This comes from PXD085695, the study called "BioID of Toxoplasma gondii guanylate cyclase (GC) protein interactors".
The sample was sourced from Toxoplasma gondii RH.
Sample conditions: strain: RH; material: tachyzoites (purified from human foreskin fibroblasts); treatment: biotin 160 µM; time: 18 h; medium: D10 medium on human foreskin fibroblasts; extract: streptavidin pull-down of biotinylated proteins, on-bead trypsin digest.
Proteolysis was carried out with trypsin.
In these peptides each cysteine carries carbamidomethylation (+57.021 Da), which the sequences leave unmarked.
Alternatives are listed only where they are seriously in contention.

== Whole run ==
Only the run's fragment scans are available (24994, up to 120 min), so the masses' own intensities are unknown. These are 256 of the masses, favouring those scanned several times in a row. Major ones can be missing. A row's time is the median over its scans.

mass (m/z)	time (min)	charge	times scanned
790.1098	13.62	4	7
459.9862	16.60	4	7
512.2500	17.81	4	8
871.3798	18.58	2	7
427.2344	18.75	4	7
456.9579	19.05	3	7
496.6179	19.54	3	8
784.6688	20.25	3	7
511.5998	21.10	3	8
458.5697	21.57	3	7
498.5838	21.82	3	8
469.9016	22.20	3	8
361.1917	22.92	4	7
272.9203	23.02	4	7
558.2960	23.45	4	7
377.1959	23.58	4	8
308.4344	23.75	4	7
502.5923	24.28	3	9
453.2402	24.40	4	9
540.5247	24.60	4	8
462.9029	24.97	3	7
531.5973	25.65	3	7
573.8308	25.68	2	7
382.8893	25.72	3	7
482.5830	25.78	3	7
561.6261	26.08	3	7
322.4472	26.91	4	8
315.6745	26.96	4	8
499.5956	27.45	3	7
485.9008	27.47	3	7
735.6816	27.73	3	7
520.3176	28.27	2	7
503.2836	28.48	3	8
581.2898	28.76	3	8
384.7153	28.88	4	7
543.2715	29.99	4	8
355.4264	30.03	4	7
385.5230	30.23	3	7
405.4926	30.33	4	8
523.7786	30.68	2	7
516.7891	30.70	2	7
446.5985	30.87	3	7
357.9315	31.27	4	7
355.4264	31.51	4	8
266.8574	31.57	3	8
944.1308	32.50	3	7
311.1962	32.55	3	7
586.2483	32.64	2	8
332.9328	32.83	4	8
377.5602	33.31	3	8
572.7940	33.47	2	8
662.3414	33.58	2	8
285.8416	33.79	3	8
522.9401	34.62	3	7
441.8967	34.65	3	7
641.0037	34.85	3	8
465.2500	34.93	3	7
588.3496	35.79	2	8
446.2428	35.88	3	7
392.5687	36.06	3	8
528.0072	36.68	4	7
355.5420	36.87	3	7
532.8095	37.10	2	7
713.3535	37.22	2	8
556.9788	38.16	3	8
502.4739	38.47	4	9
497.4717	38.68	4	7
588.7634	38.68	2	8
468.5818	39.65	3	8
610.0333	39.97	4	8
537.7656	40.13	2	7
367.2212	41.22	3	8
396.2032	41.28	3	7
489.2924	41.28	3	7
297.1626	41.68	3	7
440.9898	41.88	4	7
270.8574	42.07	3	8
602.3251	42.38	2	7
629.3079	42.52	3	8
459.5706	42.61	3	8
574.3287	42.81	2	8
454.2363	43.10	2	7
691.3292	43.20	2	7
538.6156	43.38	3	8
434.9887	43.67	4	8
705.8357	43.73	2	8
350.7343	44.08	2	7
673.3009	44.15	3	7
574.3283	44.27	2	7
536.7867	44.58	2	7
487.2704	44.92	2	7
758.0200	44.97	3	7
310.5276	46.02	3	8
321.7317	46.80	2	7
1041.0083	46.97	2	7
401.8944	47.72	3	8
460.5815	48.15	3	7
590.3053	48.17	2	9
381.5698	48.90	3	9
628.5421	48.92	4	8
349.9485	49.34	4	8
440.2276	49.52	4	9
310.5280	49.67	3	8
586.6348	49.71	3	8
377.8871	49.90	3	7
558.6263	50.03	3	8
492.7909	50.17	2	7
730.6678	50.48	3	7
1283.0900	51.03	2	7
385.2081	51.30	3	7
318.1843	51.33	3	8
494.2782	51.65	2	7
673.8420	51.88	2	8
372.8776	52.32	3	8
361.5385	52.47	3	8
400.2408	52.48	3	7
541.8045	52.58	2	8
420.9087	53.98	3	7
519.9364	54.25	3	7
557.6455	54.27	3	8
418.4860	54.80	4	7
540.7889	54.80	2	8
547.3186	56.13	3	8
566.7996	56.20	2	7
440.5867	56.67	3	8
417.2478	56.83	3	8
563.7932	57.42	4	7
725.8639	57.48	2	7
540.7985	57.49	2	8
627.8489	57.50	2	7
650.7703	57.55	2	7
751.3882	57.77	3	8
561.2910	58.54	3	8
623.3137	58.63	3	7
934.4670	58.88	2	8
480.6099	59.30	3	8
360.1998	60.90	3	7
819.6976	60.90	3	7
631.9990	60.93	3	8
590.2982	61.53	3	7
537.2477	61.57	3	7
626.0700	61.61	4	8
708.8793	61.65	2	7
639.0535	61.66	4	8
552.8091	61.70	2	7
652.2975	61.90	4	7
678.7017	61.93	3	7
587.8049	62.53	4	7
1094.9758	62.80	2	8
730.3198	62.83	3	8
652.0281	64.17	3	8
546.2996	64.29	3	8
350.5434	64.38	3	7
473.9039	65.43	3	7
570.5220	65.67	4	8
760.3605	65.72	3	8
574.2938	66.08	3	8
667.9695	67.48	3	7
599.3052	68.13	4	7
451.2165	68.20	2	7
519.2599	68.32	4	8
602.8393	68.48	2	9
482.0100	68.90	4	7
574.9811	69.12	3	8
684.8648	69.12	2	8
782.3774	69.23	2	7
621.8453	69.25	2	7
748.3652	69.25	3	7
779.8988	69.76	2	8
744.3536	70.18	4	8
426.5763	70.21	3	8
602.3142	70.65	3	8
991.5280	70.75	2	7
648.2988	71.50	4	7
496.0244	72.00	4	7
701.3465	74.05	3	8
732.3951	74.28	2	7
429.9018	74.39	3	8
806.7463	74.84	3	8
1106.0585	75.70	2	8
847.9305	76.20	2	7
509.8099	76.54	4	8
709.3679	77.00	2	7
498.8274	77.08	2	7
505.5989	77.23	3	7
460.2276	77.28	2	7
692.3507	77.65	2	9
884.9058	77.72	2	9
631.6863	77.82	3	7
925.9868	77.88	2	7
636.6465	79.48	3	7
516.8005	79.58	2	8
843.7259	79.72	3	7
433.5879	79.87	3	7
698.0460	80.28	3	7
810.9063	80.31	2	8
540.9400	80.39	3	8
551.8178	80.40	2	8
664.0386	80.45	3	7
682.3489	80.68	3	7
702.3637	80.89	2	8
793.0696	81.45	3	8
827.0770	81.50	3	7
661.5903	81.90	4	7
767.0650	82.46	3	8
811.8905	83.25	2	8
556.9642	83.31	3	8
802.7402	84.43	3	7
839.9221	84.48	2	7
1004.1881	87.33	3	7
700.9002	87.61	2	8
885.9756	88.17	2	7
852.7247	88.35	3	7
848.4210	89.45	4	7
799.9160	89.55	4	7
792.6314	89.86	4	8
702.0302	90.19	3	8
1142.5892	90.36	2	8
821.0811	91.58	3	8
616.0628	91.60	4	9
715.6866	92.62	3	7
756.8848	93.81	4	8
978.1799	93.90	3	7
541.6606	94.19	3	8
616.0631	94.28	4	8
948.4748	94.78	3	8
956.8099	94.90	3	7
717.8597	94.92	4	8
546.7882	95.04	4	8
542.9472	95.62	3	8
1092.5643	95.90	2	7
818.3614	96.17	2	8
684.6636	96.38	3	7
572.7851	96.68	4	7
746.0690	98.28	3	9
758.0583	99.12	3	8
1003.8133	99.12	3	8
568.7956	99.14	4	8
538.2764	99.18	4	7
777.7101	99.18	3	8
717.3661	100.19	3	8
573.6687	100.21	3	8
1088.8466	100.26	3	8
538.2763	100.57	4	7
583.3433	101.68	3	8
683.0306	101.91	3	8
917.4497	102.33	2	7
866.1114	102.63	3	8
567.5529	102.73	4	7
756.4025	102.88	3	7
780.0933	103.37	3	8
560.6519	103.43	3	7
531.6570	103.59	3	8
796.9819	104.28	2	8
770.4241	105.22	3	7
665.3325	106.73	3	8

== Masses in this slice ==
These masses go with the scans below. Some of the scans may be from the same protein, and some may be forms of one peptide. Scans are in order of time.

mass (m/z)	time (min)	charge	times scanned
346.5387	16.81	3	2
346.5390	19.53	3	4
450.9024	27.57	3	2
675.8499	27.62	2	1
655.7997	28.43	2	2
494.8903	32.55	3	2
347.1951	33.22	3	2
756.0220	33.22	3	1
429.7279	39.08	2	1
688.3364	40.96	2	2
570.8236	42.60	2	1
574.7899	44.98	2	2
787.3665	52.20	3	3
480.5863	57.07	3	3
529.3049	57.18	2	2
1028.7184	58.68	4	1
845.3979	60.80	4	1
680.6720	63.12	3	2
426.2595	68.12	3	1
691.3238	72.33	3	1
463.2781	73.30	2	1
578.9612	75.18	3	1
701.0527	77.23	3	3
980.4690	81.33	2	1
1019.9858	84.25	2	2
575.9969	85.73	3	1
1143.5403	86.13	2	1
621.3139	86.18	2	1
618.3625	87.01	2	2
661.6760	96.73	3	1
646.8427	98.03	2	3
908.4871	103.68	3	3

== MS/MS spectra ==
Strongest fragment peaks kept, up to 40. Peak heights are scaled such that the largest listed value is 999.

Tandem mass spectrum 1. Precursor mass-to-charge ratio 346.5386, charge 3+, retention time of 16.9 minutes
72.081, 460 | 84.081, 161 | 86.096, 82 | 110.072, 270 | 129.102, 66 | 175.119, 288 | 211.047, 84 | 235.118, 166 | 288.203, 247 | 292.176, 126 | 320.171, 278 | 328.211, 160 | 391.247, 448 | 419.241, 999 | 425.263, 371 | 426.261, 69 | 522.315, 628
Labelled peaks: 175.119 -> y1 | 288.203 -> y2 | 425.263 -> y3 | 522.315 -> y4 | 320.171 -> b2 | 419.241 -> b3 | 292.176 -> a2 | 391.247 -> a3 | 235.118 -> internal PH | 72.081 -> imm(V) | 86.096 -> imm(L/I) | 110.072 -> imm(H)
Proposed sequence: RYVPPHLR
Probability correct: 0.99
Runners-up: none
Source protein: RNA helicase (TGRH88_045830, A0A7J6K0M8)

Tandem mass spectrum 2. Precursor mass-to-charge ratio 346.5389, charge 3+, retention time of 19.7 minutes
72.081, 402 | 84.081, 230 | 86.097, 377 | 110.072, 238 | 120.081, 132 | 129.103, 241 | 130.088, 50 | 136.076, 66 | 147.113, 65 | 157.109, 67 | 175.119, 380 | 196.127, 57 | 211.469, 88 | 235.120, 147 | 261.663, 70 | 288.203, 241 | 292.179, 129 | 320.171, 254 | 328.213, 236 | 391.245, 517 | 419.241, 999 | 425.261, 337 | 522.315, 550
The same precursor as scan 1, but 3 min later. Shared peaks include that scan's b2, b3, y1, y2, y3 and y4.
Labelled peaks: 175.119 -> y1 | 288.203 -> y2 | 425.261 -> y3 | 522.315 -> y4 | 261.663 -> y4(2+) | 320.171 -> b2 | 419.241 -> b3 | 157.109 -> y1-18 | 292.179 -> a2 | 391.245 -> a3 | 235.120 -> internal PH | 72.081 -> imm(V) | 86.097 -> imm(L/I) | 110.072 -> imm(H) | 136.076 -> imm(Y)
Proposed sequence: RYVPPHLR
Probability correct: 0.99
Runners-up: none
Source protein: RNA helicase (TGRH88_045830, A0A7J6K0M8)

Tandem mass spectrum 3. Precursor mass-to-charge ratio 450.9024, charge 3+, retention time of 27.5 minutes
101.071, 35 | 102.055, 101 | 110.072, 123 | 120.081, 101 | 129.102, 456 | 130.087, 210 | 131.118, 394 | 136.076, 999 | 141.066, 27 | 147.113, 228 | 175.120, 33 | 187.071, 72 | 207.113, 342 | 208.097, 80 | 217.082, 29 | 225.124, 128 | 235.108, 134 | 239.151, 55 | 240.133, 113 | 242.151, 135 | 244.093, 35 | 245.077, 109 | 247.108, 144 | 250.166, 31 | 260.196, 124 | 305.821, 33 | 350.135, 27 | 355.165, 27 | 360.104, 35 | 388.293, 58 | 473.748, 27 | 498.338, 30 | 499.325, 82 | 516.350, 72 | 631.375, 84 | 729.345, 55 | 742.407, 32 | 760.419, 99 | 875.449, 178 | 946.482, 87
Labelled peaks: 147.113 -> y1 | 260.196 -> y2 | 388.293 -> y3 | 516.350 -> y4 | 631.375 -> y5 | 760.419 -> y6 | 875.449 -> y7 | 946.482 -> y8 | 473.748 -> y8(2+) | 242.151 -> b2 | 129.102 -> y1-18 | 130.087 -> y1-17 | 498.338 -> y4-18 | 499.325 -> y4-17 | 250.166 -> y4-17(2+) | 742.407 -> y6-18 | 225.124 -> b2-17 | 187.071 -> internal AD | 207.113 -> internal YA-28 | 217.082 -> internal DE-28 | 235.108 -> internal YA | 244.093 -> internal DQ | 245.077 -> internal DE | 350.135 -> internal YAD | 360.104 -> internal DED | 101.071 -> imm(Q) | 102.055 -> imm(E) | 136.076 -> imm(Y)
Proposed sequence: LQYADEDQKLK
Probability correct: 0.99
Runners-up: none
Source protein: RNA helicase (TGRH88_045830, A0A7J6K0M8)

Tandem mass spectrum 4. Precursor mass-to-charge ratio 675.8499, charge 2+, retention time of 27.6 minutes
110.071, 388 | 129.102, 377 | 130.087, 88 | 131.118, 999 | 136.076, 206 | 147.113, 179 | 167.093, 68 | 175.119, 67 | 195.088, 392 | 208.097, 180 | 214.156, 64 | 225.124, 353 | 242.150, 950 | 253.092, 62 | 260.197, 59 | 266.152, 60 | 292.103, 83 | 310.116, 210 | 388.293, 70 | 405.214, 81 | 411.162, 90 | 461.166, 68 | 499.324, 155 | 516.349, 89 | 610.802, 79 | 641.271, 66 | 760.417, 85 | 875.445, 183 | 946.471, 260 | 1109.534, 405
Same neutral mass as scan 3, in a different charge state and at about the same time. Shared peaks include that scan's b2, y1, y2, y3, y4, y6, y7 and y8.
Labelled peaks: 147.113 -> y1 | 260.197 -> y2 | 388.293 -> y3 | 516.349 -> y4 | 760.417 -> y6 | 875.445 -> y7 | 946.471 -> y8 | 1109.534 -> y9 | 242.150 -> b2 | 405.214 -> b3 | 129.102 -> y1-18 | 130.087 -> y1-17 | 499.324 -> y4-17 | 610.802 -> y10-17(2+) | 225.124 -> b2-17 | 214.156 -> a2 | 136.076 -> imm(Y)
Proposed sequence: LQYADEDQKLK
Probability correct: 0.99
Runners-up: none
Source protein: RNA helicase (TGRH88_045830, A0A7J6K0M8)

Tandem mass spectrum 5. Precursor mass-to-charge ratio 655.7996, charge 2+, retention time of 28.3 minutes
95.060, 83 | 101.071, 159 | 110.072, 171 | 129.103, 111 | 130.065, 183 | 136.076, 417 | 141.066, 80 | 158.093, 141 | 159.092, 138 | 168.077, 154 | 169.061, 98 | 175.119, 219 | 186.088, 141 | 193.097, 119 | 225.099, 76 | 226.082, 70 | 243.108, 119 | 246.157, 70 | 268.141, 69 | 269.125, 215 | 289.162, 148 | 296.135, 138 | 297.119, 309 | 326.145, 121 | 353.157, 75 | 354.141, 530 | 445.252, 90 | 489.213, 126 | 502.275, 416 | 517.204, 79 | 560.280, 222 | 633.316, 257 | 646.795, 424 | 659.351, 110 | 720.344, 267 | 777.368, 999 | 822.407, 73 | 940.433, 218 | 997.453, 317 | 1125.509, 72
Labelled peaks: 175.119 -> y1 | 289.162 -> y3 | 445.252 -> y5 | 502.275 -> y6 | 633.316 -> y7 | 720.344 -> y8 | 777.368 -> y9 | 940.433 -> y10 | 997.453 -> y11 | 1125.509 -> y13 | 186.088 -> b2 | 243.108 -> b3 | 168.077 -> b2-18 | 169.061 -> b2-17 | 225.099 -> b3-18 | 226.082 -> b3-17 | 296.135 -> b4-18 | 297.119 -> b4-17 | 353.157 -> b5-18 | 354.141 -> b5-17 | 517.204 -> b6-17 | 101.071 -> a1 | 158.093 -> a2 | 646.795 -> precursor-18(2+) | 136.076 -> imm(Y)
Proposed sequence: QGGAGYGSMGGVGGR
Probability correct: 0.99
Runners-up: none
Source protein: RNA helicase (TGRH88_045830, A0A7J6K0M8)

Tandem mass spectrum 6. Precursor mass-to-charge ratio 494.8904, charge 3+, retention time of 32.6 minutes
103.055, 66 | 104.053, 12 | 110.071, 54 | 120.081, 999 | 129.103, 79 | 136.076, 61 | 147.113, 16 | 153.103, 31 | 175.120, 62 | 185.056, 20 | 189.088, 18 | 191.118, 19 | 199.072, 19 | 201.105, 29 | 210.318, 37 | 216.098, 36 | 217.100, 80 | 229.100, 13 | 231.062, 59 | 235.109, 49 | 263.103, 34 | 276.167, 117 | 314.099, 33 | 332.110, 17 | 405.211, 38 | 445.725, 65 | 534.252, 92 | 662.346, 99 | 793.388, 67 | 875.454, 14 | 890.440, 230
Labelled peaks: 175.120 -> y1 | 276.167 -> y2 | 405.211 -> y3 | 534.252 -> y4 | 662.346 -> y5 | 793.388 -> y6 | 890.440 -> y7 | 445.725 -> y7(2+) | 263.103 -> b2 | 235.109 -> a2 | 201.105 -> internal PM-28 | 216.098 -> internal TN | 229.100 -> internal PM | 231.062 -> internal DD | 314.099 -> internal DDT-18 | 332.110 -> internal DDT | 104.053 -> imm(M) | 120.081 -> imm(F)
Proposed sequence: FDDTNPMKEETR
Probability correct: 0.99
Runners-up: none
Source protein: glutamine--tRNA ligase (BN1205_007070, B6KTZ0)

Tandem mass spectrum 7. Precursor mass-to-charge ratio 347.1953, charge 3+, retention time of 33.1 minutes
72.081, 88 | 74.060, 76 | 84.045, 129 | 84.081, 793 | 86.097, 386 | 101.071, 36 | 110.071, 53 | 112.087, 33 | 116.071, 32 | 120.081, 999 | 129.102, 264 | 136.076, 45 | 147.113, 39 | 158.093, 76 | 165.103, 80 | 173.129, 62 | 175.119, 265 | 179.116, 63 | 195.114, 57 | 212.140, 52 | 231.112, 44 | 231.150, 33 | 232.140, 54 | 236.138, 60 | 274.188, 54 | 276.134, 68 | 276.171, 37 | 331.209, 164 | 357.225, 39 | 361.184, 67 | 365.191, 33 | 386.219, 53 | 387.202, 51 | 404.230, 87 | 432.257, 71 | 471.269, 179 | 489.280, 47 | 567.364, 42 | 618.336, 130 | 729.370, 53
Labelled peaks: 175.119 -> y1 | 274.188 -> y2 | 331.209 -> y3 | 432.257 -> y4 | 489.280 -> y5 | 276.171 -> b2 | 404.230 -> b3 | 158.093 -> y1-17 | 471.269 -> y5-18 | 236.138 -> y5-18(2+) | 618.336 -> y6-18 | 386.219 -> b3-18 | 387.202 -> b3-17 | 276.134 -> internal FQ | 72.081 -> imm(V) | 74.060 -> imm(T) | 84.045 -> imm(Q-17) | 84.081 -> imm(K-17) | 101.071 -> imm(Q) | 112.087 -> imm(R-17) | 120.081 -> imm(F)
Proposed sequence: KFQFGTGVR
Probability correct: 0.99
Runners-up: none
Source protein: RNA helicase (TGRH88_045830, A0A7J6K0M8)

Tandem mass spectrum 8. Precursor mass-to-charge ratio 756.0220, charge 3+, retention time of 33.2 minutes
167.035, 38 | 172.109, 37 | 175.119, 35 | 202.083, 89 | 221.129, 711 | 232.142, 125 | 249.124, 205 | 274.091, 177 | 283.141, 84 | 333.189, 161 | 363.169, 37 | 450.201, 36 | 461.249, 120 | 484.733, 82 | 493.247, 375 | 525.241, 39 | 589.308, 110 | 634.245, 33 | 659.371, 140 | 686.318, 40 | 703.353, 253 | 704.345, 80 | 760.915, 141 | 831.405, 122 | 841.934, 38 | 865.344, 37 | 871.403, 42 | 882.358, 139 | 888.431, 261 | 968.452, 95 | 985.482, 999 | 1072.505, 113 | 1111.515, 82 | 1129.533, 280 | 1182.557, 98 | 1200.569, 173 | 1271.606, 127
Labelled peaks: 175.119 -> y1 | 232.142 -> y2 | 333.189 -> y3 | 461.249 -> y4 | 589.308 -> y5 | 703.353 -> y6 | 831.405 -> y7 | 888.431 -> y8 | 985.482 -> y9 | 493.247 -> y9(2+) | 1072.505 -> y10 | 1129.533 -> y11 | 1200.569 -> y12 | 1271.606 -> y13 | 249.124 -> b2 | 363.169 -> b3 | 450.201 -> b4 | 882.358 -> b9 | 686.318 -> y6-17 | 871.403 -> y8-17 | 968.452 -> y9-17 | 484.733 -> y9-17(2+) | 1111.515 -> y11-18 | 1182.557 -> y12-18 | 865.344 -> b9-17 | 221.129 -> a2 | 202.083 -> internal NS | 283.141 -> internal PGQ | 525.241 -> internal PGQNQ
Proposed sequence: TFNSSSSNGLAAGSPGQNQQTGR
Probability correct: 0.99
Runners-up: none
Source protein: RNA helicase (TGRH88_045830, A0A7J6K0M8)

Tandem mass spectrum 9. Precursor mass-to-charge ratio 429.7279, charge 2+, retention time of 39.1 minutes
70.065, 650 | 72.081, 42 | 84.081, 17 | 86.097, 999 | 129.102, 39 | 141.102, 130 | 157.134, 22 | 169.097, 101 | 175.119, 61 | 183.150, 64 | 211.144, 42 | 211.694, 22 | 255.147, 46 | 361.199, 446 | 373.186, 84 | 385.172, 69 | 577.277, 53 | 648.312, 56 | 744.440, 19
Labelled peaks: 175.119 -> y1 | 361.199 -> y2 | 577.277 -> y4 | 648.312 -> y5 | 373.186 -> y6(2+) | 211.144 -> b2 | 183.150 -> a2 | 141.102 -> internal PA-28 | 169.097 -> internal PA | 385.172 -> internal PATD | 70.065 -> imm(P) | 86.097 -> imm(L/I)
Proposed sequence: LPATDWR
Probability correct: 0.99
Runners-up: none
Source protein: RNA helicase (TGRH88_045830, A0A7J6K0M8)

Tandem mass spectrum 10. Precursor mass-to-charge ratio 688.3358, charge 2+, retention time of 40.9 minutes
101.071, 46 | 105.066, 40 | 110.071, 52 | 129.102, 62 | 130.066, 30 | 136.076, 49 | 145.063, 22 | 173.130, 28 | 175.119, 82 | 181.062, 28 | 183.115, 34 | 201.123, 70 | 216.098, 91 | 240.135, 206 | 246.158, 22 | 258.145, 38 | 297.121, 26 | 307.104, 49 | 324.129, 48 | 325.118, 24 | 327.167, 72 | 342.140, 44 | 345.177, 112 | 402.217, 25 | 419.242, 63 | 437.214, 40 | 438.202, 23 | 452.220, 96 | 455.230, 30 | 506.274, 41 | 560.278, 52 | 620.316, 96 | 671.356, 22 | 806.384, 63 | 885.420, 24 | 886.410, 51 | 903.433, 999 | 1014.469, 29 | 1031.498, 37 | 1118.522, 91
Labelled peaks: 175.119 -> y1 | 419.242 -> y3 | 506.274 -> y4 | 620.316 -> y5 | 806.384 -> y7 | 903.433 -> y8 | 452.220 -> y8(2+) | 1031.498 -> y9 | 1118.522 -> y10 | 145.063 -> b2 | 258.145 -> b3 | 345.177 -> b4 | 402.217 -> y3-17 | 885.420 -> y8-18 | 886.410 -> y8-17 | 1014.469 -> y9-17 | 240.135 -> b3-18 | 327.167 -> b4-18 | 455.230 -> b5-18 | 173.130 -> internal SI-28 | 183.115 -> internal SI-18 | 201.123 -> internal SI | 216.098 -> internal SQ | 101.071 -> imm(Q)
Proposed sequence: GSISQPGENSPFR
Probability correct: 0.99
Runners-up: none
Source protein: glutamine--tRNA ligase (BN1205_007070, B6KTZ0)

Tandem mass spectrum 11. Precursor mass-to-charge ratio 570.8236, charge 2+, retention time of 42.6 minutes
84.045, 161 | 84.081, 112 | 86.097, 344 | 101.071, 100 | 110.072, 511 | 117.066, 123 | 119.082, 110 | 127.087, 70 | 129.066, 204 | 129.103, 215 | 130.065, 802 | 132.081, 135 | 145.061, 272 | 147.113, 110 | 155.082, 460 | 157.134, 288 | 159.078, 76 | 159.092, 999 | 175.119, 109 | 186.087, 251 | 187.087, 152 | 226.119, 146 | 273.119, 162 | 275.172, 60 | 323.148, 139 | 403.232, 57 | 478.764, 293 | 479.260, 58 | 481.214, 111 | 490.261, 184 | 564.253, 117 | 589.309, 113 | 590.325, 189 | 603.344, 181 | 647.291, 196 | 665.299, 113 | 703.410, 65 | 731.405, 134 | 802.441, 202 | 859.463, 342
Labelled peaks: 147.113 -> y1 | 275.172 -> y3 | 403.232 -> y5 | 490.261 -> y6 | 603.344 -> y7 | 731.405 -> y9 | 802.441 -> y10 | 859.463 -> y11 | 478.764 -> y12(2+) | 129.103 -> y1-18 | 157.134 -> a2 | 186.087 -> internal GAG | 226.119 -> internal PGA | 273.119 -> internal SGAG | 84.081 -> imm(K-17) | 86.097 -> imm(L/I)
Proposed sequence: AIPGAGALSGAGAK
Probability correct: 0.99
Runners-up: none
Source protein: glutamine--tRNA ligase (BN1205_007070, B6KTZ0)

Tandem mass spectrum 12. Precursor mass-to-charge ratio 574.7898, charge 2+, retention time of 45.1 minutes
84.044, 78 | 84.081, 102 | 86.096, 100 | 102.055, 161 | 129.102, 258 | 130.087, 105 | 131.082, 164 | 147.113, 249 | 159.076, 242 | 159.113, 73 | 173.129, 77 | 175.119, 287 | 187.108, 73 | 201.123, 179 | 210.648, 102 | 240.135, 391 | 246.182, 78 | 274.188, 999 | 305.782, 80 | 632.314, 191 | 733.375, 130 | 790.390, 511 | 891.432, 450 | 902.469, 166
Labelled peaks: 175.119 -> y1 | 274.188 -> y2 | 632.314 -> y5 | 790.390 -> y7 | 891.432 -> y8 | 159.076 -> b2 | 240.135 -> b3-18 | 131.082 -> a2 | 159.113 -> internal SV-28 | 173.129 -> internal VT-28 | 187.108 -> internal SV | 201.123 -> internal VT
Proposed sequence: ASVTGTGWDVR
Probability correct: 0.99
Runners-up: none
Source protein: RNA helicase (TGRH88_045830, A0A7J6K0M8)

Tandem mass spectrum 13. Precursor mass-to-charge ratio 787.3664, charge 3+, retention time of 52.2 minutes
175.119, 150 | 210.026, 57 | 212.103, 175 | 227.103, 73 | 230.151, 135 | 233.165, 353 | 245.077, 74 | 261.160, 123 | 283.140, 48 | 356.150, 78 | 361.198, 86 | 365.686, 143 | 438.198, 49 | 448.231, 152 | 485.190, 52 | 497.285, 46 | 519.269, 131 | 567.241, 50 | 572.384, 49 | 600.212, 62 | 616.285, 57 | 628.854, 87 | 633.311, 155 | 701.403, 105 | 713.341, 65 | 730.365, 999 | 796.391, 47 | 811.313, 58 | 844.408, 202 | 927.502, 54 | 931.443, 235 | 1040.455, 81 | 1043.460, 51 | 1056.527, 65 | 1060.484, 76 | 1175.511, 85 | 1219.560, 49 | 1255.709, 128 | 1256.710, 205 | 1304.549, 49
Labelled peaks: 175.119 -> y1 | 361.198 -> y2 | 448.231 -> y3 | 519.269 -> y4 | 633.311 -> y5 | 730.365 -> y6 | 365.686 -> y6(2+) | 844.408 -> y7 | 931.443 -> y8 | 1060.484 -> y9 | 1175.511 -> y10 | 1304.549 -> y11 | 261.160 -> b2 | 701.403 -> b6 | 927.502 -> b8 | 616.285 -> y5-17 | 713.341 -> y6-17 | 1043.460 -> y9-17 | 233.165 -> a2 | 212.103 -> internal PN | 227.103 -> internal PE | 230.151 -> internal TK | 245.077 -> internal ED | 283.140 -> internal PNA | 438.198 -> internal PNPE | 485.190 -> internal PEEE | 567.241 -> internal PNPEE
Proposed sequence: LFTKPNPEEEDESNPNASWR
Probability correct: 0.99
Runners-up: none
Source protein: glutamine--tRNA ligase (BN1205_007070, B6KTZ0)

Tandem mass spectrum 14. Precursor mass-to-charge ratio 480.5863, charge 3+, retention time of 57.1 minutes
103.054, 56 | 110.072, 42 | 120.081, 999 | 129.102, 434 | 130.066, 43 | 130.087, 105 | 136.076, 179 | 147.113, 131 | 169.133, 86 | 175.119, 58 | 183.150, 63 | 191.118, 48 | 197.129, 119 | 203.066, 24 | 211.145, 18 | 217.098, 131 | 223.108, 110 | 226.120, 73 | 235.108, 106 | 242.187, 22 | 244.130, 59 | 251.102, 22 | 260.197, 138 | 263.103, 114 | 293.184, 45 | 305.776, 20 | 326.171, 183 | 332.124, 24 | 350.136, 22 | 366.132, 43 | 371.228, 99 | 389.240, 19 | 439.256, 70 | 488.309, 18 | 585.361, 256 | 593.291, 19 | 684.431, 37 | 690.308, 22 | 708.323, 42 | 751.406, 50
Labelled peaks: 147.113 -> y1 | 260.197 -> y2 | 389.240 -> y3 | 488.309 -> y4 | 585.361 -> y5 | 293.184 -> y5(2+) | 684.431 -> y6 | 263.103 -> b2 | 350.136 -> b3 | 129.102 -> y1-18 | 130.087 -> y1-17 | 242.187 -> y2-18 | 371.228 -> y3-18 | 332.124 -> b3-18 | 235.108 -> a2 | 169.133 -> internal VP-28 | 197.129 -> internal VP | 203.066 -> internal DS | 223.108 -> internal SY-28 | 244.130 -> internal DK | 251.102 -> internal SY | 326.171 -> internal PVE | 366.132 -> internal DSY | 439.256 -> internal PVEL | 120.081 -> imm(F) | 136.076 -> imm(Y)
Proposed sequence: FDSYDKVPVELK
Probability correct: 0.99
Runners-up: none
Source protein: RNA helicase (TGRH88_045830, A0A7J6K0M8)

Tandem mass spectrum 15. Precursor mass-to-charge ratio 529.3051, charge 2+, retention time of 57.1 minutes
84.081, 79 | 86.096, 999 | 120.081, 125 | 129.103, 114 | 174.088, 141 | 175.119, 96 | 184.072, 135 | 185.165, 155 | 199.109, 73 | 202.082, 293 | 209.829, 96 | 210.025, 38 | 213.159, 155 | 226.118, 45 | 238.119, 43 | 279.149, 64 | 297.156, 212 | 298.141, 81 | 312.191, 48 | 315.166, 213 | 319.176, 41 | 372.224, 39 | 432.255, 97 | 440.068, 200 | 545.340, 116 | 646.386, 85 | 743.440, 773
Labelled peaks: 175.119 -> y1 | 432.255 -> y4 | 545.340 -> y5 | 646.386 -> y6 | 743.440 -> y7 | 372.224 -> y7(2+) | 202.082 -> b2 | 315.166 -> b3 | 184.072 -> b2-18 | 297.156 -> b3-18 | 298.141 -> b3-17 | 174.088 -> a2 | 199.109 -> internal PT | 312.191 -> internal IPT | 86.096 -> imm(L/I)
Proposed sequence: NSIPTILSGR
Probability correct: 0.99
Runners-up: none
Source protein: RNA helicase (TGRH88_045830, A0A7J6K0M8)

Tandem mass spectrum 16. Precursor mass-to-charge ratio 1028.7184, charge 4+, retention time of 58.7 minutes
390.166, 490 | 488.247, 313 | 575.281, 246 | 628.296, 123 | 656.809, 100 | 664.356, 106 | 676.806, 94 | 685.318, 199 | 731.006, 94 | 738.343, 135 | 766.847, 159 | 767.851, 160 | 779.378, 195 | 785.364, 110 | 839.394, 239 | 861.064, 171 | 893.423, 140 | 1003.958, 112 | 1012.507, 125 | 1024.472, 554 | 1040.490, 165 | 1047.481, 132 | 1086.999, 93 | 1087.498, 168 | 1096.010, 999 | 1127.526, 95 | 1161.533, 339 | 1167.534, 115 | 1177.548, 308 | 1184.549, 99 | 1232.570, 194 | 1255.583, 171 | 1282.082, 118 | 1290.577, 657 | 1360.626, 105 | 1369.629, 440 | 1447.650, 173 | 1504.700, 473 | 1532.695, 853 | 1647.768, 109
Labelled peaks: 488.247 -> y4 | 575.281 -> y5 | 738.343 -> y6 | 839.394 -> y7 | 1024.472 -> y9 | 1161.533 -> y10 | 1232.570 -> y11 | 1360.626 -> y12 | 1447.650 -> y13 | 767.851 -> y14(2+) | 1647.768 -> y15 | 1003.958 -> y19(2+) | 1047.481 -> y20(2+) | 1096.010 -> y21(2+) | 731.006 -> y21(3+) | 1177.548 -> y22(2+) | 785.364 -> y22(3+) | 1290.577 -> y24(2+) | 664.356 -> b6 | 779.378 -> b7 | 893.423 -> b8 | 1040.490 -> b9 | 1127.526 -> b10 | 1184.549 -> b11 | 1255.583 -> b12 | 628.296 -> b12(2+) | 656.809 -> b13(2+) | 1369.629 -> b14 | 685.318 -> b14(2+) | 1532.695 -> b15 | 766.847 -> b15(2+) | 1086.999 -> y21-18(2+) | 1087.498 -> y21-17(2+) | 1282.082 -> y24-17(2+) | 1167.534 -> b11-17 | 676.806 -> b14-17(2+) | 1504.700 -> a15 | 390.166 -> internal YPE
Proposed sequence: NRPPAQDNFSGAGGYPEYPSSSNALSSQAHGQTYSPTDR
Probability correct: 0.99
Runners-up: none
Source protein: RNA helicase (TGRH88_045830, A0A7J6K0M8)

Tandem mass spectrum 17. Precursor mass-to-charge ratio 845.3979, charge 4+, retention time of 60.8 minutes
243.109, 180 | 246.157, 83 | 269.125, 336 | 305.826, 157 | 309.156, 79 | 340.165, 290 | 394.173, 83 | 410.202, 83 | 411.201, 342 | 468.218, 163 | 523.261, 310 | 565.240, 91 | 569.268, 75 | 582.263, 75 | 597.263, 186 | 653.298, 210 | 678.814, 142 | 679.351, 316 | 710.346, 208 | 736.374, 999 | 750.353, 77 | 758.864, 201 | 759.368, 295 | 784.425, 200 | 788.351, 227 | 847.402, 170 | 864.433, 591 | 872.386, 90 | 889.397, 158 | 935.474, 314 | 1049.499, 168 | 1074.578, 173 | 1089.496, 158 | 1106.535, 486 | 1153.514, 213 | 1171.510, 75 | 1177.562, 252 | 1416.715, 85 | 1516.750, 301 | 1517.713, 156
Labelled peaks: 246.157 -> y2 | 523.261 -> y4 | 679.351 -> y6 | 736.374 -> y7 | 864.433 -> y8 | 935.474 -> y9 | 1049.499 -> y10 | 1106.535 -> y11 | 1177.562 -> y12 | 710.346 -> y15(2+) | 1516.750 -> y16 | 758.864 -> y16(2+) | 1153.514 -> b10 | 847.402 -> y8-17 | 1089.496 -> y11-17 | 750.353 -> y16-17(2+) | 243.109 -> internal GGQ | 269.125 -> internal PGN | 309.156 -> internal PPN | 410.202 -> internal TPPN | 411.201 -> internal PAGGQ | 468.218 -> internal PAGGQG | 759.368 -> y16(2+) M+1
Proposed sequence: YTPPNTTYNTPAGGQGEIPGNAAGNAQGGVYNAR
Probability correct: 0.90
Runners-up: none
Source protein: RNA helicase (TGRH88_045830, A0A7J6K0M8)

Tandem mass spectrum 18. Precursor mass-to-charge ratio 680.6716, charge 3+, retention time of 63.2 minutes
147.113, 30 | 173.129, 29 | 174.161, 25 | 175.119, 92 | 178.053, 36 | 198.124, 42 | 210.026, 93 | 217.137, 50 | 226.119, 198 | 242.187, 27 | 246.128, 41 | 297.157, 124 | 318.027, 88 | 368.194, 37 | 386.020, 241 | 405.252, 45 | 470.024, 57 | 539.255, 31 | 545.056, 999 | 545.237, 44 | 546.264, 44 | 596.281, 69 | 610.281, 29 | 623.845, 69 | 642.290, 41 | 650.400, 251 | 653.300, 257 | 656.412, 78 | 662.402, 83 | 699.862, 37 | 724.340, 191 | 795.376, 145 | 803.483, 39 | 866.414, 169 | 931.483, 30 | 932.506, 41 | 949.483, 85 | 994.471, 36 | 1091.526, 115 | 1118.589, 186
Labelled peaks: 175.119 -> y1 | 539.255 -> y5 | 596.281 -> y6 | 653.300 -> y7 | 724.340 -> y8 | 795.376 -> y9 | 866.414 -> y10 | 994.471 -> y11 | 1091.526 -> y12 | 546.264 -> y12(2+) | 699.862 -> y15(2+) | 545.237 -> b5 | 642.290 -> b6 | 949.483 -> b9 | 217.137 -> a2 | 297.157 -> internal PQA | 368.194 -> internal PQAA | 405.252 -> internal PPPL
Proposed sequence: MLQDGPPPLPQAAAGGGSGYR
Probability correct: 0.99
Runners-up: none
Source protein: RNA helicase (TGRH88_045830, A0A7J6K0M8)

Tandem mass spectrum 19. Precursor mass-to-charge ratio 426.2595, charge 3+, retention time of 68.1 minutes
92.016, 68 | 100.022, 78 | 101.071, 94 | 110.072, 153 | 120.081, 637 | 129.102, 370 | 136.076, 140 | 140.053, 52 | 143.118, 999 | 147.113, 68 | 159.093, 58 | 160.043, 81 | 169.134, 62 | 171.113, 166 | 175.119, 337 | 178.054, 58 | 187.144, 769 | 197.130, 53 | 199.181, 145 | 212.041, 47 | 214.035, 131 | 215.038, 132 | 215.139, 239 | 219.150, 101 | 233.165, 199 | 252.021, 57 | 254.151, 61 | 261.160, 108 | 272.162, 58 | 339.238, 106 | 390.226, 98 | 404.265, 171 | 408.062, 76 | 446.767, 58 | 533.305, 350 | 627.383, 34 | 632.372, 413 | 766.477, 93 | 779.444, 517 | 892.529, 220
Labelled peaks: 175.119 -> y1 | 404.265 -> y3 | 533.305 -> y4 | 632.372 -> y5 | 779.444 -> y6 | 390.226 -> y6(2+) | 892.529 -> y7 | 446.767 -> y7(2+) | 171.113 -> b2 | 272.162 -> b3 | 254.151 -> b3-18 | 627.383 -> b6-18 | 143.118 -> a2 | 187.144 -> internal LT-28 | 197.130 -> internal LT-18 | 215.139 -> internal LT | 233.165 -> internal IF-28 | 261.160 -> internal IF | 120.081 -> imm(F)
Proposed sequence: GLTIIFVETKR
Probability correct: 0.99
Runners-up: none
Source protein: RNA helicase (TGRH88_045830, A0A7J6K0M8)

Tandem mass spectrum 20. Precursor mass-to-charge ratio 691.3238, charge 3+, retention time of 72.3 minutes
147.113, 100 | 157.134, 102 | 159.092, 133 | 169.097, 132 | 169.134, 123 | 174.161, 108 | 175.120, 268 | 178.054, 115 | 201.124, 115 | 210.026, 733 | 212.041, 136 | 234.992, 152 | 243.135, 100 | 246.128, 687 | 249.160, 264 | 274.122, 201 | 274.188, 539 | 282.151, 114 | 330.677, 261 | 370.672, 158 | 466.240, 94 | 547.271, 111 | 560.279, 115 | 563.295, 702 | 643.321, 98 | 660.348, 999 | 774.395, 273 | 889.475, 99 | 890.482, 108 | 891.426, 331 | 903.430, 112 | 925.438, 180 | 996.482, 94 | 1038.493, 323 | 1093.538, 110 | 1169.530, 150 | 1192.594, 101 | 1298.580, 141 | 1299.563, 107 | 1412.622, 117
Labelled peaks: 175.120 -> y1 | 466.240 -> y4 | 563.295 -> y5 | 282.151 -> y5(2+) | 660.348 -> y6 | 330.677 -> y6(2+) | 774.395 -> y7 | 903.430 -> y8 | 891.426 -> b7 | 1038.493 -> b8 | 1169.530 -> b9 | 1298.580 -> b10 | 1412.622 -> b11 | 643.321 -> y6-17 | 249.160 -> a2 | 169.097 -> internal PA
Proposed sequence: LYIDRDDFMENPPAGYR
Probability correct: 0.99
Runners-up: none
Source protein: glutamine--tRNA ligase (BN1205_007070, B6KTZ0)

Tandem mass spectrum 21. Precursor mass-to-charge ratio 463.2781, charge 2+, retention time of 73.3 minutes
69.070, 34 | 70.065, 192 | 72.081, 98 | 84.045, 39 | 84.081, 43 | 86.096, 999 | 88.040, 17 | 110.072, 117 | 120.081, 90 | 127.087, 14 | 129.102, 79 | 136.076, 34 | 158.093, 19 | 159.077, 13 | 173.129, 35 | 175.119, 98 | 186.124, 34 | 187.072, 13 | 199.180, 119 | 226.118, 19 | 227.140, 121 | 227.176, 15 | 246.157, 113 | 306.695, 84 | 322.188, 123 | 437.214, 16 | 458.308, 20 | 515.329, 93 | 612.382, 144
Labelled peaks: 175.119 -> y1 | 458.308 -> y4 | 515.329 -> y5 | 612.382 -> y6 | 306.695 -> y6(2+) | 227.140 -> b2 | 158.093 -> y1-17 | 226.118 -> internal PGA | 70.065 -> imm(P) | 72.081 -> imm(V) | 86.096 -> imm(L/I)
Proposed sequence: [+42.0106]-ALSPGAVLR
Probability correct: 0.99
Runners-up: none
Source protein: glutamine--tRNA ligase (BN1205_007070, B6KTZ0)

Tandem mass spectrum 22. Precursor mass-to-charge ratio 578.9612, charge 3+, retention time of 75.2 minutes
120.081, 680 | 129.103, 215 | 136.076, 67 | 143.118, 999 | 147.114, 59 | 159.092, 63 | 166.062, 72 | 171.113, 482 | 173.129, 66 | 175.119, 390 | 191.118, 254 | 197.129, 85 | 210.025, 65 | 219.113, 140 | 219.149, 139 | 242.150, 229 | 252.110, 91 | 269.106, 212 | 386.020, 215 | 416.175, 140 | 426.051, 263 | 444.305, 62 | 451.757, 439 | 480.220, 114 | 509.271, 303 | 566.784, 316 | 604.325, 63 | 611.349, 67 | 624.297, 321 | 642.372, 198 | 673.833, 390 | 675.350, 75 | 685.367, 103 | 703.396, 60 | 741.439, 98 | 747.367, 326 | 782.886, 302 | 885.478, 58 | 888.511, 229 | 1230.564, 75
Labelled peaks: 175.119 -> y1 | 444.305 -> y3 | 451.757 -> y7(2+) | 509.271 -> y8(2+) | 566.784 -> y9(2+) | 624.297 -> y10(2+) | 673.833 -> y11(2+) | 747.367 -> y12(2+) | 782.886 -> y13(2+) | 171.113 -> b2 | 242.150 -> b3 | 685.367 -> y5-17 | 885.478 -> y7-17 | 1230.564 -> y10-17 | 143.118 -> a2 | 191.118 -> internal AF-28 | 219.113 -> internal AF | 120.081 -> imm(F)
Proposed sequence: GLAFVDDDSLEEIRR
Probability correct: 0.99
Runners-up: none
Source protein: glutamine--tRNA ligase (BN1205_007070, B6KTZ0)

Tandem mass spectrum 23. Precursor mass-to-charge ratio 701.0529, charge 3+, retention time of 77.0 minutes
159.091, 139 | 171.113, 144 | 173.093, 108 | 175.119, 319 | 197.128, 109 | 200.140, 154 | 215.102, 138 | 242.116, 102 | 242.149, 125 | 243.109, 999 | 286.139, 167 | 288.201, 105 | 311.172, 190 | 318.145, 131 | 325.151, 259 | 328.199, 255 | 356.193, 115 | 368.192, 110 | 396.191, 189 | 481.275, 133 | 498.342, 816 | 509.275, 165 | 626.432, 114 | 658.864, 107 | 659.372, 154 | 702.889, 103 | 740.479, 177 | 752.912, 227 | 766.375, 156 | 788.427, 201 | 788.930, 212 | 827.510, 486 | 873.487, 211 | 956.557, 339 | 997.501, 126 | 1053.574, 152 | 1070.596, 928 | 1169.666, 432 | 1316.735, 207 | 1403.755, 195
Labelled peaks: 175.119 -> y1 | 288.201 -> y2 | 498.342 -> y4 | 626.432 -> y5 | 740.479 -> y6 | 827.510 -> y7 | 956.557 -> y8 | 1070.596 -> y9 | 1169.666 -> y10 | 1316.735 -> y11 | 658.864 -> y11(2+) | 1403.755 -> y12 | 752.912 -> y13(2+) | 788.427 -> y14(2+) | 873.487 -> y16(2+) | 243.109 -> b3 | 356.193 -> b4 | 1053.574 -> y9-17 | 396.191 -> b5-17 | 509.275 -> b6-17 | 328.199 -> a4 | 171.113 -> internal LG | 173.093 -> internal AT | 242.149 -> internal GLA | 659.372 -> y11(2+) M+1 | 788.930 -> y14(2+) M+1
Proposed sequence: AGNLGLATSFVNESNKPILR
Probability correct: 0.99
Runners-up: none
Source protein: RNA helicase (TGRH88_045830, A0A7J6K0M8)

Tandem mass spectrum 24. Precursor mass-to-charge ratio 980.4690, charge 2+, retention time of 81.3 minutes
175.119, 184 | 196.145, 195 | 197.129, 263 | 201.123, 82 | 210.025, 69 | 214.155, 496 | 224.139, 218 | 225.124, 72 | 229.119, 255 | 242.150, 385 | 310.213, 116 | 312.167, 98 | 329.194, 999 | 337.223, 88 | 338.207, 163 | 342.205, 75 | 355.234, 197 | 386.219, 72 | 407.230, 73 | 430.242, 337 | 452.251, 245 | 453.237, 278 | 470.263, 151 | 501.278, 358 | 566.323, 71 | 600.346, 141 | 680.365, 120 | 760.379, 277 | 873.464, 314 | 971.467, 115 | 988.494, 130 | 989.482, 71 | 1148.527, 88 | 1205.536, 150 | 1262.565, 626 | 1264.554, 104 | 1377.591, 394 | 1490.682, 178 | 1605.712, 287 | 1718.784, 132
Labelled peaks: 175.119 -> y1 | 329.194 -> y3 | 430.242 -> y4 | 501.278 -> y5 | 600.346 -> y6 | 760.379 -> y7 | 873.464 -> y8 | 988.494 -> y9 | 1148.527 -> y10 | 1205.536 -> y11 | 1262.565 -> y12 | 1377.591 -> y13 | 1490.682 -> y14 | 1605.712 -> y15 | 1718.784 -> y16 | 242.150 -> b2 | 355.234 -> b3 | 470.263 -> b4 | 312.167 -> y3-17 | 224.139 -> b2-18 | 225.124 -> b2-17 | 337.223 -> b3-18 | 338.207 -> b3-17 | 452.251 -> b4-18 | 453.237 -> b4-17 | 566.323 -> b5-17 | 680.365 -> b6-18 | 214.155 -> a2 | 971.467 -> precursor-18(2+) | 201.123 -> internal ID-28 | 229.119 -> internal ID | 342.205 -> internal LID
Proposed sequence: QLIDLDGGCDICVATPGR
Probability correct: 0.99
Runners-up: none
Source protein: RNA helicase (TGRH88_045830, A0A7J6K0M8)

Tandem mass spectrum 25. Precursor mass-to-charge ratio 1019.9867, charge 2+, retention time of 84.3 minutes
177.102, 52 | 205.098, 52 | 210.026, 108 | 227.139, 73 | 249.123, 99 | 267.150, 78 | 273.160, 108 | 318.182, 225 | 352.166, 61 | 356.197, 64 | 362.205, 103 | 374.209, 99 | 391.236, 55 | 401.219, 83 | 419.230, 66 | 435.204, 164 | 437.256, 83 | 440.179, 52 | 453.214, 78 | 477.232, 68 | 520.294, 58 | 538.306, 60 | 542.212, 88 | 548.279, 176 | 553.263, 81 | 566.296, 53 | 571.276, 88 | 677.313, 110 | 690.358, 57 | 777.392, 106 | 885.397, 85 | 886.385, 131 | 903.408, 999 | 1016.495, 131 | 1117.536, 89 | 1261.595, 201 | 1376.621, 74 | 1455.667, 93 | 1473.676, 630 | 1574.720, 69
Labelled peaks: 362.205 -> y3 | 477.232 -> y4 | 677.313 -> y6 | 903.408 -> y8 | 1016.495 -> y9 | 1117.536 -> y10 | 1261.595 -> y12 | 1376.621 -> y13 | 1473.676 -> y14 | 1574.720 -> y15 | 318.182 -> b3 | 566.296 -> b5 | 885.397 -> y8-18 | 886.385 -> y8-17 | 1455.667 -> y14-18 | 538.306 -> a5 | 177.102 -> internal GF-28 | 205.098 -> internal GF | 249.123 -> internal FT | 352.166 -> internal GFF | 453.214 -> internal GFFT | 542.212 -> internal PEEAD | 571.276 -> internal PDGSTL
Proposed sequence: LGFFTPDGSTLPEEADNTK
Probability correct: 0.99
Runners-up: none
Source protein: glutamine--tRNA ligase (BN1205_007070, B6KTZ0)

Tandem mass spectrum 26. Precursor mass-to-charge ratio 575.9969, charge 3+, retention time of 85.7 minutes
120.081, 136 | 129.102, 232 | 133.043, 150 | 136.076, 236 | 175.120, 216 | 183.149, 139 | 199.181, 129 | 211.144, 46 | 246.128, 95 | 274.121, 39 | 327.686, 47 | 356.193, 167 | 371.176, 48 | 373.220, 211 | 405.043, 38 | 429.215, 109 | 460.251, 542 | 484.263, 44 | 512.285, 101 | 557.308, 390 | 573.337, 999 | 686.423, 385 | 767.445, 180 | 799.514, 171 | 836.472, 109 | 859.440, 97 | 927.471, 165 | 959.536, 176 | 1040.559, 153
Labelled peaks: 175.120 -> y1 | 373.220 -> y3 | 460.251 -> y4 | 573.337 -> y5 | 686.423 -> y6 | 799.514 -> y7 | 959.536 -> y8 | 557.308 -> b5 | 327.686 -> b6(2+) | 767.445 -> b7 | 927.471 -> b8 | 1040.559 -> b9 | 356.193 -> y3-17 | 183.149 -> internal PI-28 | 211.144 -> internal PI | 246.128 -> internal IC-28 | 274.121 -> internal IC | 371.176 -> internal PIC | 429.215 -> internal PPAY | 484.263 -> internal PICL | 133.043 -> imm(C(cam)) | 136.076 -> imm(Y)
Proposed sequence: KPPAYPICLILSPTR
Probability correct: 0.99
Runners-up: none
Source protein: RNA helicase (TGRH88_045830, A0A7J6K0M8)

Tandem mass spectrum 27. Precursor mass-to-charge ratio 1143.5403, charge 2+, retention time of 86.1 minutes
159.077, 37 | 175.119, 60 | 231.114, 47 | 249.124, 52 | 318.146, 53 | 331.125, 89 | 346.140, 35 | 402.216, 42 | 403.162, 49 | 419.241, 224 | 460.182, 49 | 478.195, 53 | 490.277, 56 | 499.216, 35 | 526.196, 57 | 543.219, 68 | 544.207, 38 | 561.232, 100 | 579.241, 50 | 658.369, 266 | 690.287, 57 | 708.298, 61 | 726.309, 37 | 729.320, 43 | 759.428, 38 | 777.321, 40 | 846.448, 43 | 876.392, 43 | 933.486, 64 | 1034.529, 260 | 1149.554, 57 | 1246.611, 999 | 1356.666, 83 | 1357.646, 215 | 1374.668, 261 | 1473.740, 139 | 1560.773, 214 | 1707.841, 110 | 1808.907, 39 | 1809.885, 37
Labelled peaks: 175.119 -> y1 | 419.241 -> y3 | 490.277 -> y4 | 658.369 -> y6 | 846.448 -> y8 | 933.486 -> y9 | 1034.529 -> y10 | 1149.554 -> y11 | 1246.611 -> y12 | 1374.668 -> y13 | 1473.740 -> y14 | 1560.773 -> y15 | 1707.841 -> y16 | 159.077 -> b2 | 331.125 -> b4 | 478.195 -> b5 | 579.241 -> b6 | 726.309 -> b7 | 402.216 -> y3-17 | 1356.666 -> y13-18 | 1357.646 -> y13-17 | 460.182 -> b5-18 | 561.232 -> b6-18 | 708.298 -> b7-18 | 231.114 -> internal FT-18 | 249.124 -> internal FT
Proposed sequence: SAGDFTFSVQPDTSSTPAAPFR
Probability correct: 0.99
Runners-up: none
Source protein: glutamine--tRNA ligase (BN1205_007070, B6KTZ0)

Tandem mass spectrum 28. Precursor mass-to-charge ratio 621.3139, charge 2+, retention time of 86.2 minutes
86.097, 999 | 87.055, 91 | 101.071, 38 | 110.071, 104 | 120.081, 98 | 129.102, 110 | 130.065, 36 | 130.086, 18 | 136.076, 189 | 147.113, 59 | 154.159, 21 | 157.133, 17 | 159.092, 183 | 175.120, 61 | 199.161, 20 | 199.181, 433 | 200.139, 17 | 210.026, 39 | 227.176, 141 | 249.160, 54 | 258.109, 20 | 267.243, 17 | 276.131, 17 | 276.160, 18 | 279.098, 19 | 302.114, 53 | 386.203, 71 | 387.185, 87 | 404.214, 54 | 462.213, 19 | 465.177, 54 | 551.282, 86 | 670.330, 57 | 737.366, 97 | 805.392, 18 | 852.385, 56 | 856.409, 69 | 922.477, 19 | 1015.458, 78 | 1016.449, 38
Labelled peaks: 147.113 -> y1 | 276.160 -> y2 | 404.214 -> y3 | 551.282 -> y4 | 737.366 -> y5 | 852.385 -> y6 | 1015.458 -> y7 | 227.176 -> b2 | 129.102 -> y1-18 | 130.086 -> y1-17 | 386.203 -> y3-18 | 387.185 -> y3-17 | 199.181 -> a2 | 258.109 -> internal QE | 279.098 -> internal YD | 302.114 -> internal DW | 462.213 -> internal WFQ | 465.177 -> internal YDW | 86.097 -> imm(L/I) | 101.071 -> imm(Q) | 120.081 -> imm(F) | 136.076 -> imm(Y) | 159.092 -> imm(W)
Proposed sequence: ILYDWFQEK
Probability correct: 0.99
Runners-up: none
Source protein: glutamine--tRNA ligase (BN1205_007070, B6KTZ0)

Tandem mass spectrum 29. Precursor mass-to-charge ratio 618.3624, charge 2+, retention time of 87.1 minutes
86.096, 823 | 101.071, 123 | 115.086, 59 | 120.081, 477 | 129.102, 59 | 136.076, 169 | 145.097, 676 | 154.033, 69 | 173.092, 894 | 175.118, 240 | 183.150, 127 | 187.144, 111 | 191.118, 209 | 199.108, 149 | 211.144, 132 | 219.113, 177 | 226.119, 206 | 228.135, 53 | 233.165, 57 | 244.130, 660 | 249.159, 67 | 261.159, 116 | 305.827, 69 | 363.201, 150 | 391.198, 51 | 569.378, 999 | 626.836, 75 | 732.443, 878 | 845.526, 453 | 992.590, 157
Labelled peaks: 175.118 -> y1 | 569.378 -> y5 | 732.443 -> y6 | 845.526 -> y7 | 992.590 -> y8 | 173.092 -> b2 | 244.130 -> b3 | 391.198 -> b4 | 226.119 -> b3-18 | 145.097 -> a2 | 363.201 -> a4 | 183.150 -> internal PI-28 | 191.118 -> internal AF-28 | 211.144 -> internal PI | 219.113 -> internal AF | 233.165 -> internal FL-28 | 261.159 -> internal FL | 86.096 -> imm(L/I) | 120.081 -> imm(F) | 136.076 -> imm(Y)
Proposed sequence: TAAFLYPIIAR
Probability correct: 0.99
Runners-up: none
Source protein: RNA helicase (TGRH88_045830, A0A7J6K0M8)

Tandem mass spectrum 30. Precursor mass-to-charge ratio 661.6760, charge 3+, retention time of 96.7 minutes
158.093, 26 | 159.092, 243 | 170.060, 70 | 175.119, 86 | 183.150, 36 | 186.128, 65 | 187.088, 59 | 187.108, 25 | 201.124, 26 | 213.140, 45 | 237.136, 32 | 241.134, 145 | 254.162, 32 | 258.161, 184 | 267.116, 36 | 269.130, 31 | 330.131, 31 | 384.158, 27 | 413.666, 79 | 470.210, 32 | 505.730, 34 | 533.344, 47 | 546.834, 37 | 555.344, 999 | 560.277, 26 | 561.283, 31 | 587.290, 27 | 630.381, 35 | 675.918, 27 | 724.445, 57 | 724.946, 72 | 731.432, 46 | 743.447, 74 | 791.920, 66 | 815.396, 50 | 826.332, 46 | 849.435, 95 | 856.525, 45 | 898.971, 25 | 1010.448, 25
Labelled peaks: 175.119 -> y1 | 743.447 -> y7 | 856.525 -> y8 | 555.344 -> y10(2+) | 791.920 -> y14(2+) | 849.435 -> y15(2+) | 898.971 -> y16(2+) | 158.093 -> y1-17 | 546.834 -> y10-17(2+) | 258.161 -> a2 | 201.124 -> internal LS | 254.162 -> internal PR | 159.092 -> imm(W)
Proposed sequence: WVDGWDDPRLPTLSGLR
Probability correct: 0.90
Runners-up: none
Source protein: glutamine--tRNA ligase (BN1205_007070, B6KTZ0)

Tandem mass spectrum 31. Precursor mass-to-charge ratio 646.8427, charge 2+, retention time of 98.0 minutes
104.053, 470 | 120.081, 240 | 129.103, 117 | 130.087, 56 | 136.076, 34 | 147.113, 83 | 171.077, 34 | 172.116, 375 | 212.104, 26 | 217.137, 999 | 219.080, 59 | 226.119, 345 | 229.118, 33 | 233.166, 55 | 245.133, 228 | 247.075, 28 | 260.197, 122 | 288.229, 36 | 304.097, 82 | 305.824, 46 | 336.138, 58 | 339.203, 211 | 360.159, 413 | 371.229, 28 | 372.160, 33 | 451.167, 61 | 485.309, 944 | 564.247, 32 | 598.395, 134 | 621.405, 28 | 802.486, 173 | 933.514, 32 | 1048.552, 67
Labelled peaks: 147.113 -> y1 | 260.197 -> y2 | 485.309 -> y4 | 598.395 -> y5 | 802.486 -> y7 | 1048.552 -> y9 | 245.133 -> b2 | 360.159 -> b3 | 129.103 -> y1-18 | 130.087 -> y1-17 | 371.229 -> y3-17 | 217.137 -> a2 | 219.080 -> internal DM-28 | 226.119 -> internal PQ | 229.118 -> internal LD | 247.075 -> internal DM | 304.097 -> internal DMG | 336.138 -> internal MGF | 339.203 -> internal LPQ | 451.167 -> internal DMGF | 104.053 -> imm(M) | 120.081 -> imm(F)
Proposed sequence: MLDMGFLPQIK
Probability correct: 0.99
Runners-up: none
Source protein: RNA helicase (TGRH88_045830, A0A7J6K0M8)

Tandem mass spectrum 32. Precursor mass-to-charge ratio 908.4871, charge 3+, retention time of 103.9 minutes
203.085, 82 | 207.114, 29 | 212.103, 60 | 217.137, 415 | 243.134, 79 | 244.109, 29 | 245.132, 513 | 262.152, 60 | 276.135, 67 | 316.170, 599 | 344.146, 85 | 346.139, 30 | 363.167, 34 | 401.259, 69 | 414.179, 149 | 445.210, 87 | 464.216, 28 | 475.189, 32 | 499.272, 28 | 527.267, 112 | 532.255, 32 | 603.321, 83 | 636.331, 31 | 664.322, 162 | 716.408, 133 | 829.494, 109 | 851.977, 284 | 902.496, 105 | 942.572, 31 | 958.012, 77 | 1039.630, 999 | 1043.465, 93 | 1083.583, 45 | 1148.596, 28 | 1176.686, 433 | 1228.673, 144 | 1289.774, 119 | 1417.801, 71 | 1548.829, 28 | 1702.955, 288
Labelled peaks: 262.152 -> y2 | 603.321 -> y5 | 716.408 -> y6 | 829.494 -> y7 | 942.572 -> y8 | 1039.630 -> y9 | 1176.686 -> y10 | 1289.774 -> y11 | 1702.955 -> y15 | 851.977 -> y15(2+) | 902.496 -> y16(2+) | 1083.583 -> y19(2+) | 245.132 -> b2 | 316.170 -> b3 | 958.012 -> y17-17(2+) | 217.137 -> a2 | 203.085 -> internal MA | 243.134 -> internal IE | 276.135 -> internal FQ | 363.167 -> internal SFQ | 414.179 -> internal PGMQ | 445.210 -> internal MAIE | 464.216 -> internal SFQT | 527.267 -> internal PGMQI | 664.322 -> internal PGMQIH
Proposed sequence: IMAIESFQTPGMQIHPLLLQNVSR
Probability correct: 0.99
Runners-up: none
Source protein: RNA helicase (TGRH88_045830, A0A7J6K0M8)

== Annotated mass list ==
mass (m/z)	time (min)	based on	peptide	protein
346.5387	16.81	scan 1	RYVPPHLR	RNA helicase (A0A7J6K0M8)
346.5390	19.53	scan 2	RYVPPHLR	RNA helicase (A0A7J6K0M8)
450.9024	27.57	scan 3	LQYADEDQKLK	RNA helicase (A0A7J6K0M8)
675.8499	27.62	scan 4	LQYADEDQKLK	RNA helicase (A0A7J6K0M8)
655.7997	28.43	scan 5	QGGAGYGSMGGVGGR	RNA helicase (A0A7J6K0M8)
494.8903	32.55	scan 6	FDDTNPMKEETR	glutamine--tRNA ligase (B6KTZ0)
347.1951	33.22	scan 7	KFQFGTGVR	RNA helicase (A0A7J6K0M8)
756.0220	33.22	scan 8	TFNSSSSNGLAAGSPGQNQQTGR	RNA helicase (A0A7J6K0M8)
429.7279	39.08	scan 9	LPATDWR	RNA helicase (A0A7J6K0M8)
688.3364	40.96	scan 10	GSISQPGENSPFR	glutamine--tRNA ligase (B6KTZ0)
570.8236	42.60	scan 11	AIPGAGALSGAGAK	glutamine--tRNA ligase (B6KTZ0)
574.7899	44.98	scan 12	ASVTGTGWDVR	RNA helicase (A0A7J6K0M8)
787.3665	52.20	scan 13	LFTKPNPEEEDESNPNASWR	glutamine--tRNA ligase (B6KTZ0)
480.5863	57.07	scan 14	FDSYDKVPVELK	RNA helicase (A0A7J6K0M8)
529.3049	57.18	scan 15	NSIPTILSGR	RNA helicase (A0A7J6K0M8)
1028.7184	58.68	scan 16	NRPPAQDNFSGAGGYPEYPSSSNALSSQAHGQTYSPTDR	RNA helicase (A0A7J6K0M8)
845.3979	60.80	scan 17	YTPPNTTYNTPAGGQGEIPGNAAGNAQGGVYNAR	RNA helicase (A0A7J6K0M8)
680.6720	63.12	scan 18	MLQDGPPPLPQAAAGGGSGYR	RNA helicase (A0A7J6K0M8)
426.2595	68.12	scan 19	GLTIIFVETKR	RNA helicase (A0A7J6K0M8)
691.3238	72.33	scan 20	LYIDRDDFMENPPAGYR	glutamine--tRNA ligase (B6KTZ0)
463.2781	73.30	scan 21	[+42.0106]-ALSPGAVLR	glutamine--tRNA ligase (B6KTZ0)
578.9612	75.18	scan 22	GLAFVDDDSLEEIRR	glutamine--tRNA ligase (B6KTZ0)
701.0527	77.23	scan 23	AGNLGLATSFVNESNKPILR	RNA helicase (A0A7J6K0M8)
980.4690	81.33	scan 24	QLIDLDGGCDICVATPGR	RNA helicase (A0A7J6K0M8)
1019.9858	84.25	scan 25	LGFFTPDGSTLPEEADNTK	glutamine--tRNA ligase (B6KTZ0)
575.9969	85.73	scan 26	KPPAYPICLILSPTR	RNA helicase (A0A7J6K0M8)
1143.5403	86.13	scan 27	SAGDFTFSVQPDTSSTPAAPFR	glutamine--tRNA ligase (B6KTZ0)
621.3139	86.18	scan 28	ILYDWFQEK	glutamine--tRNA ligase (B6KTZ0)
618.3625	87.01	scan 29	TAAFLYPIIAR	RNA helicase (A0A7J6K0M8)
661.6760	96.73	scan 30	WVDGWDDPRLPTLSGLR	glutamine--tRNA ligase (B6KTZ0)
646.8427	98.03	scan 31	MLDMGFLPQIK	RNA helicase (A0A7J6K0M8)
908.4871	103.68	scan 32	IMAIESFQTPGMQIHPLLLQNVSR	RNA helicase (A0A7J6K0M8)

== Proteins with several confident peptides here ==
- Scans 1, 2, 3, 4, 5, 7, 8, 9, 12, 14, 15, 16, 17, 18, 19, 23, 24, 26, 29, 31 and 32: 19 peptides of RNA helicase (TGRH88_045830, A0A7J6K0M8). These scans cover residues 30-99, 120-153, 170-180, 206-217, 224-247, 259-268, 281-327, 339-347, 360-377, 403-413, 490-500, 512-522, 605-624, 675-689 and 700-706 of its 734 residues.
- Scans 6, 10, 11, 13, 20, 21, 22, 25, 27, 28 and 30: 11 peptides of glutamine--tRNA ligase (BN1205_007070, B6KTZ0). These scans cover residues 2-10, 37-58, 209-222, 312-323, 364-378, 381-393, 485-493, 527-543, 631-647, 722-741 and 777-795 of its 860 residues.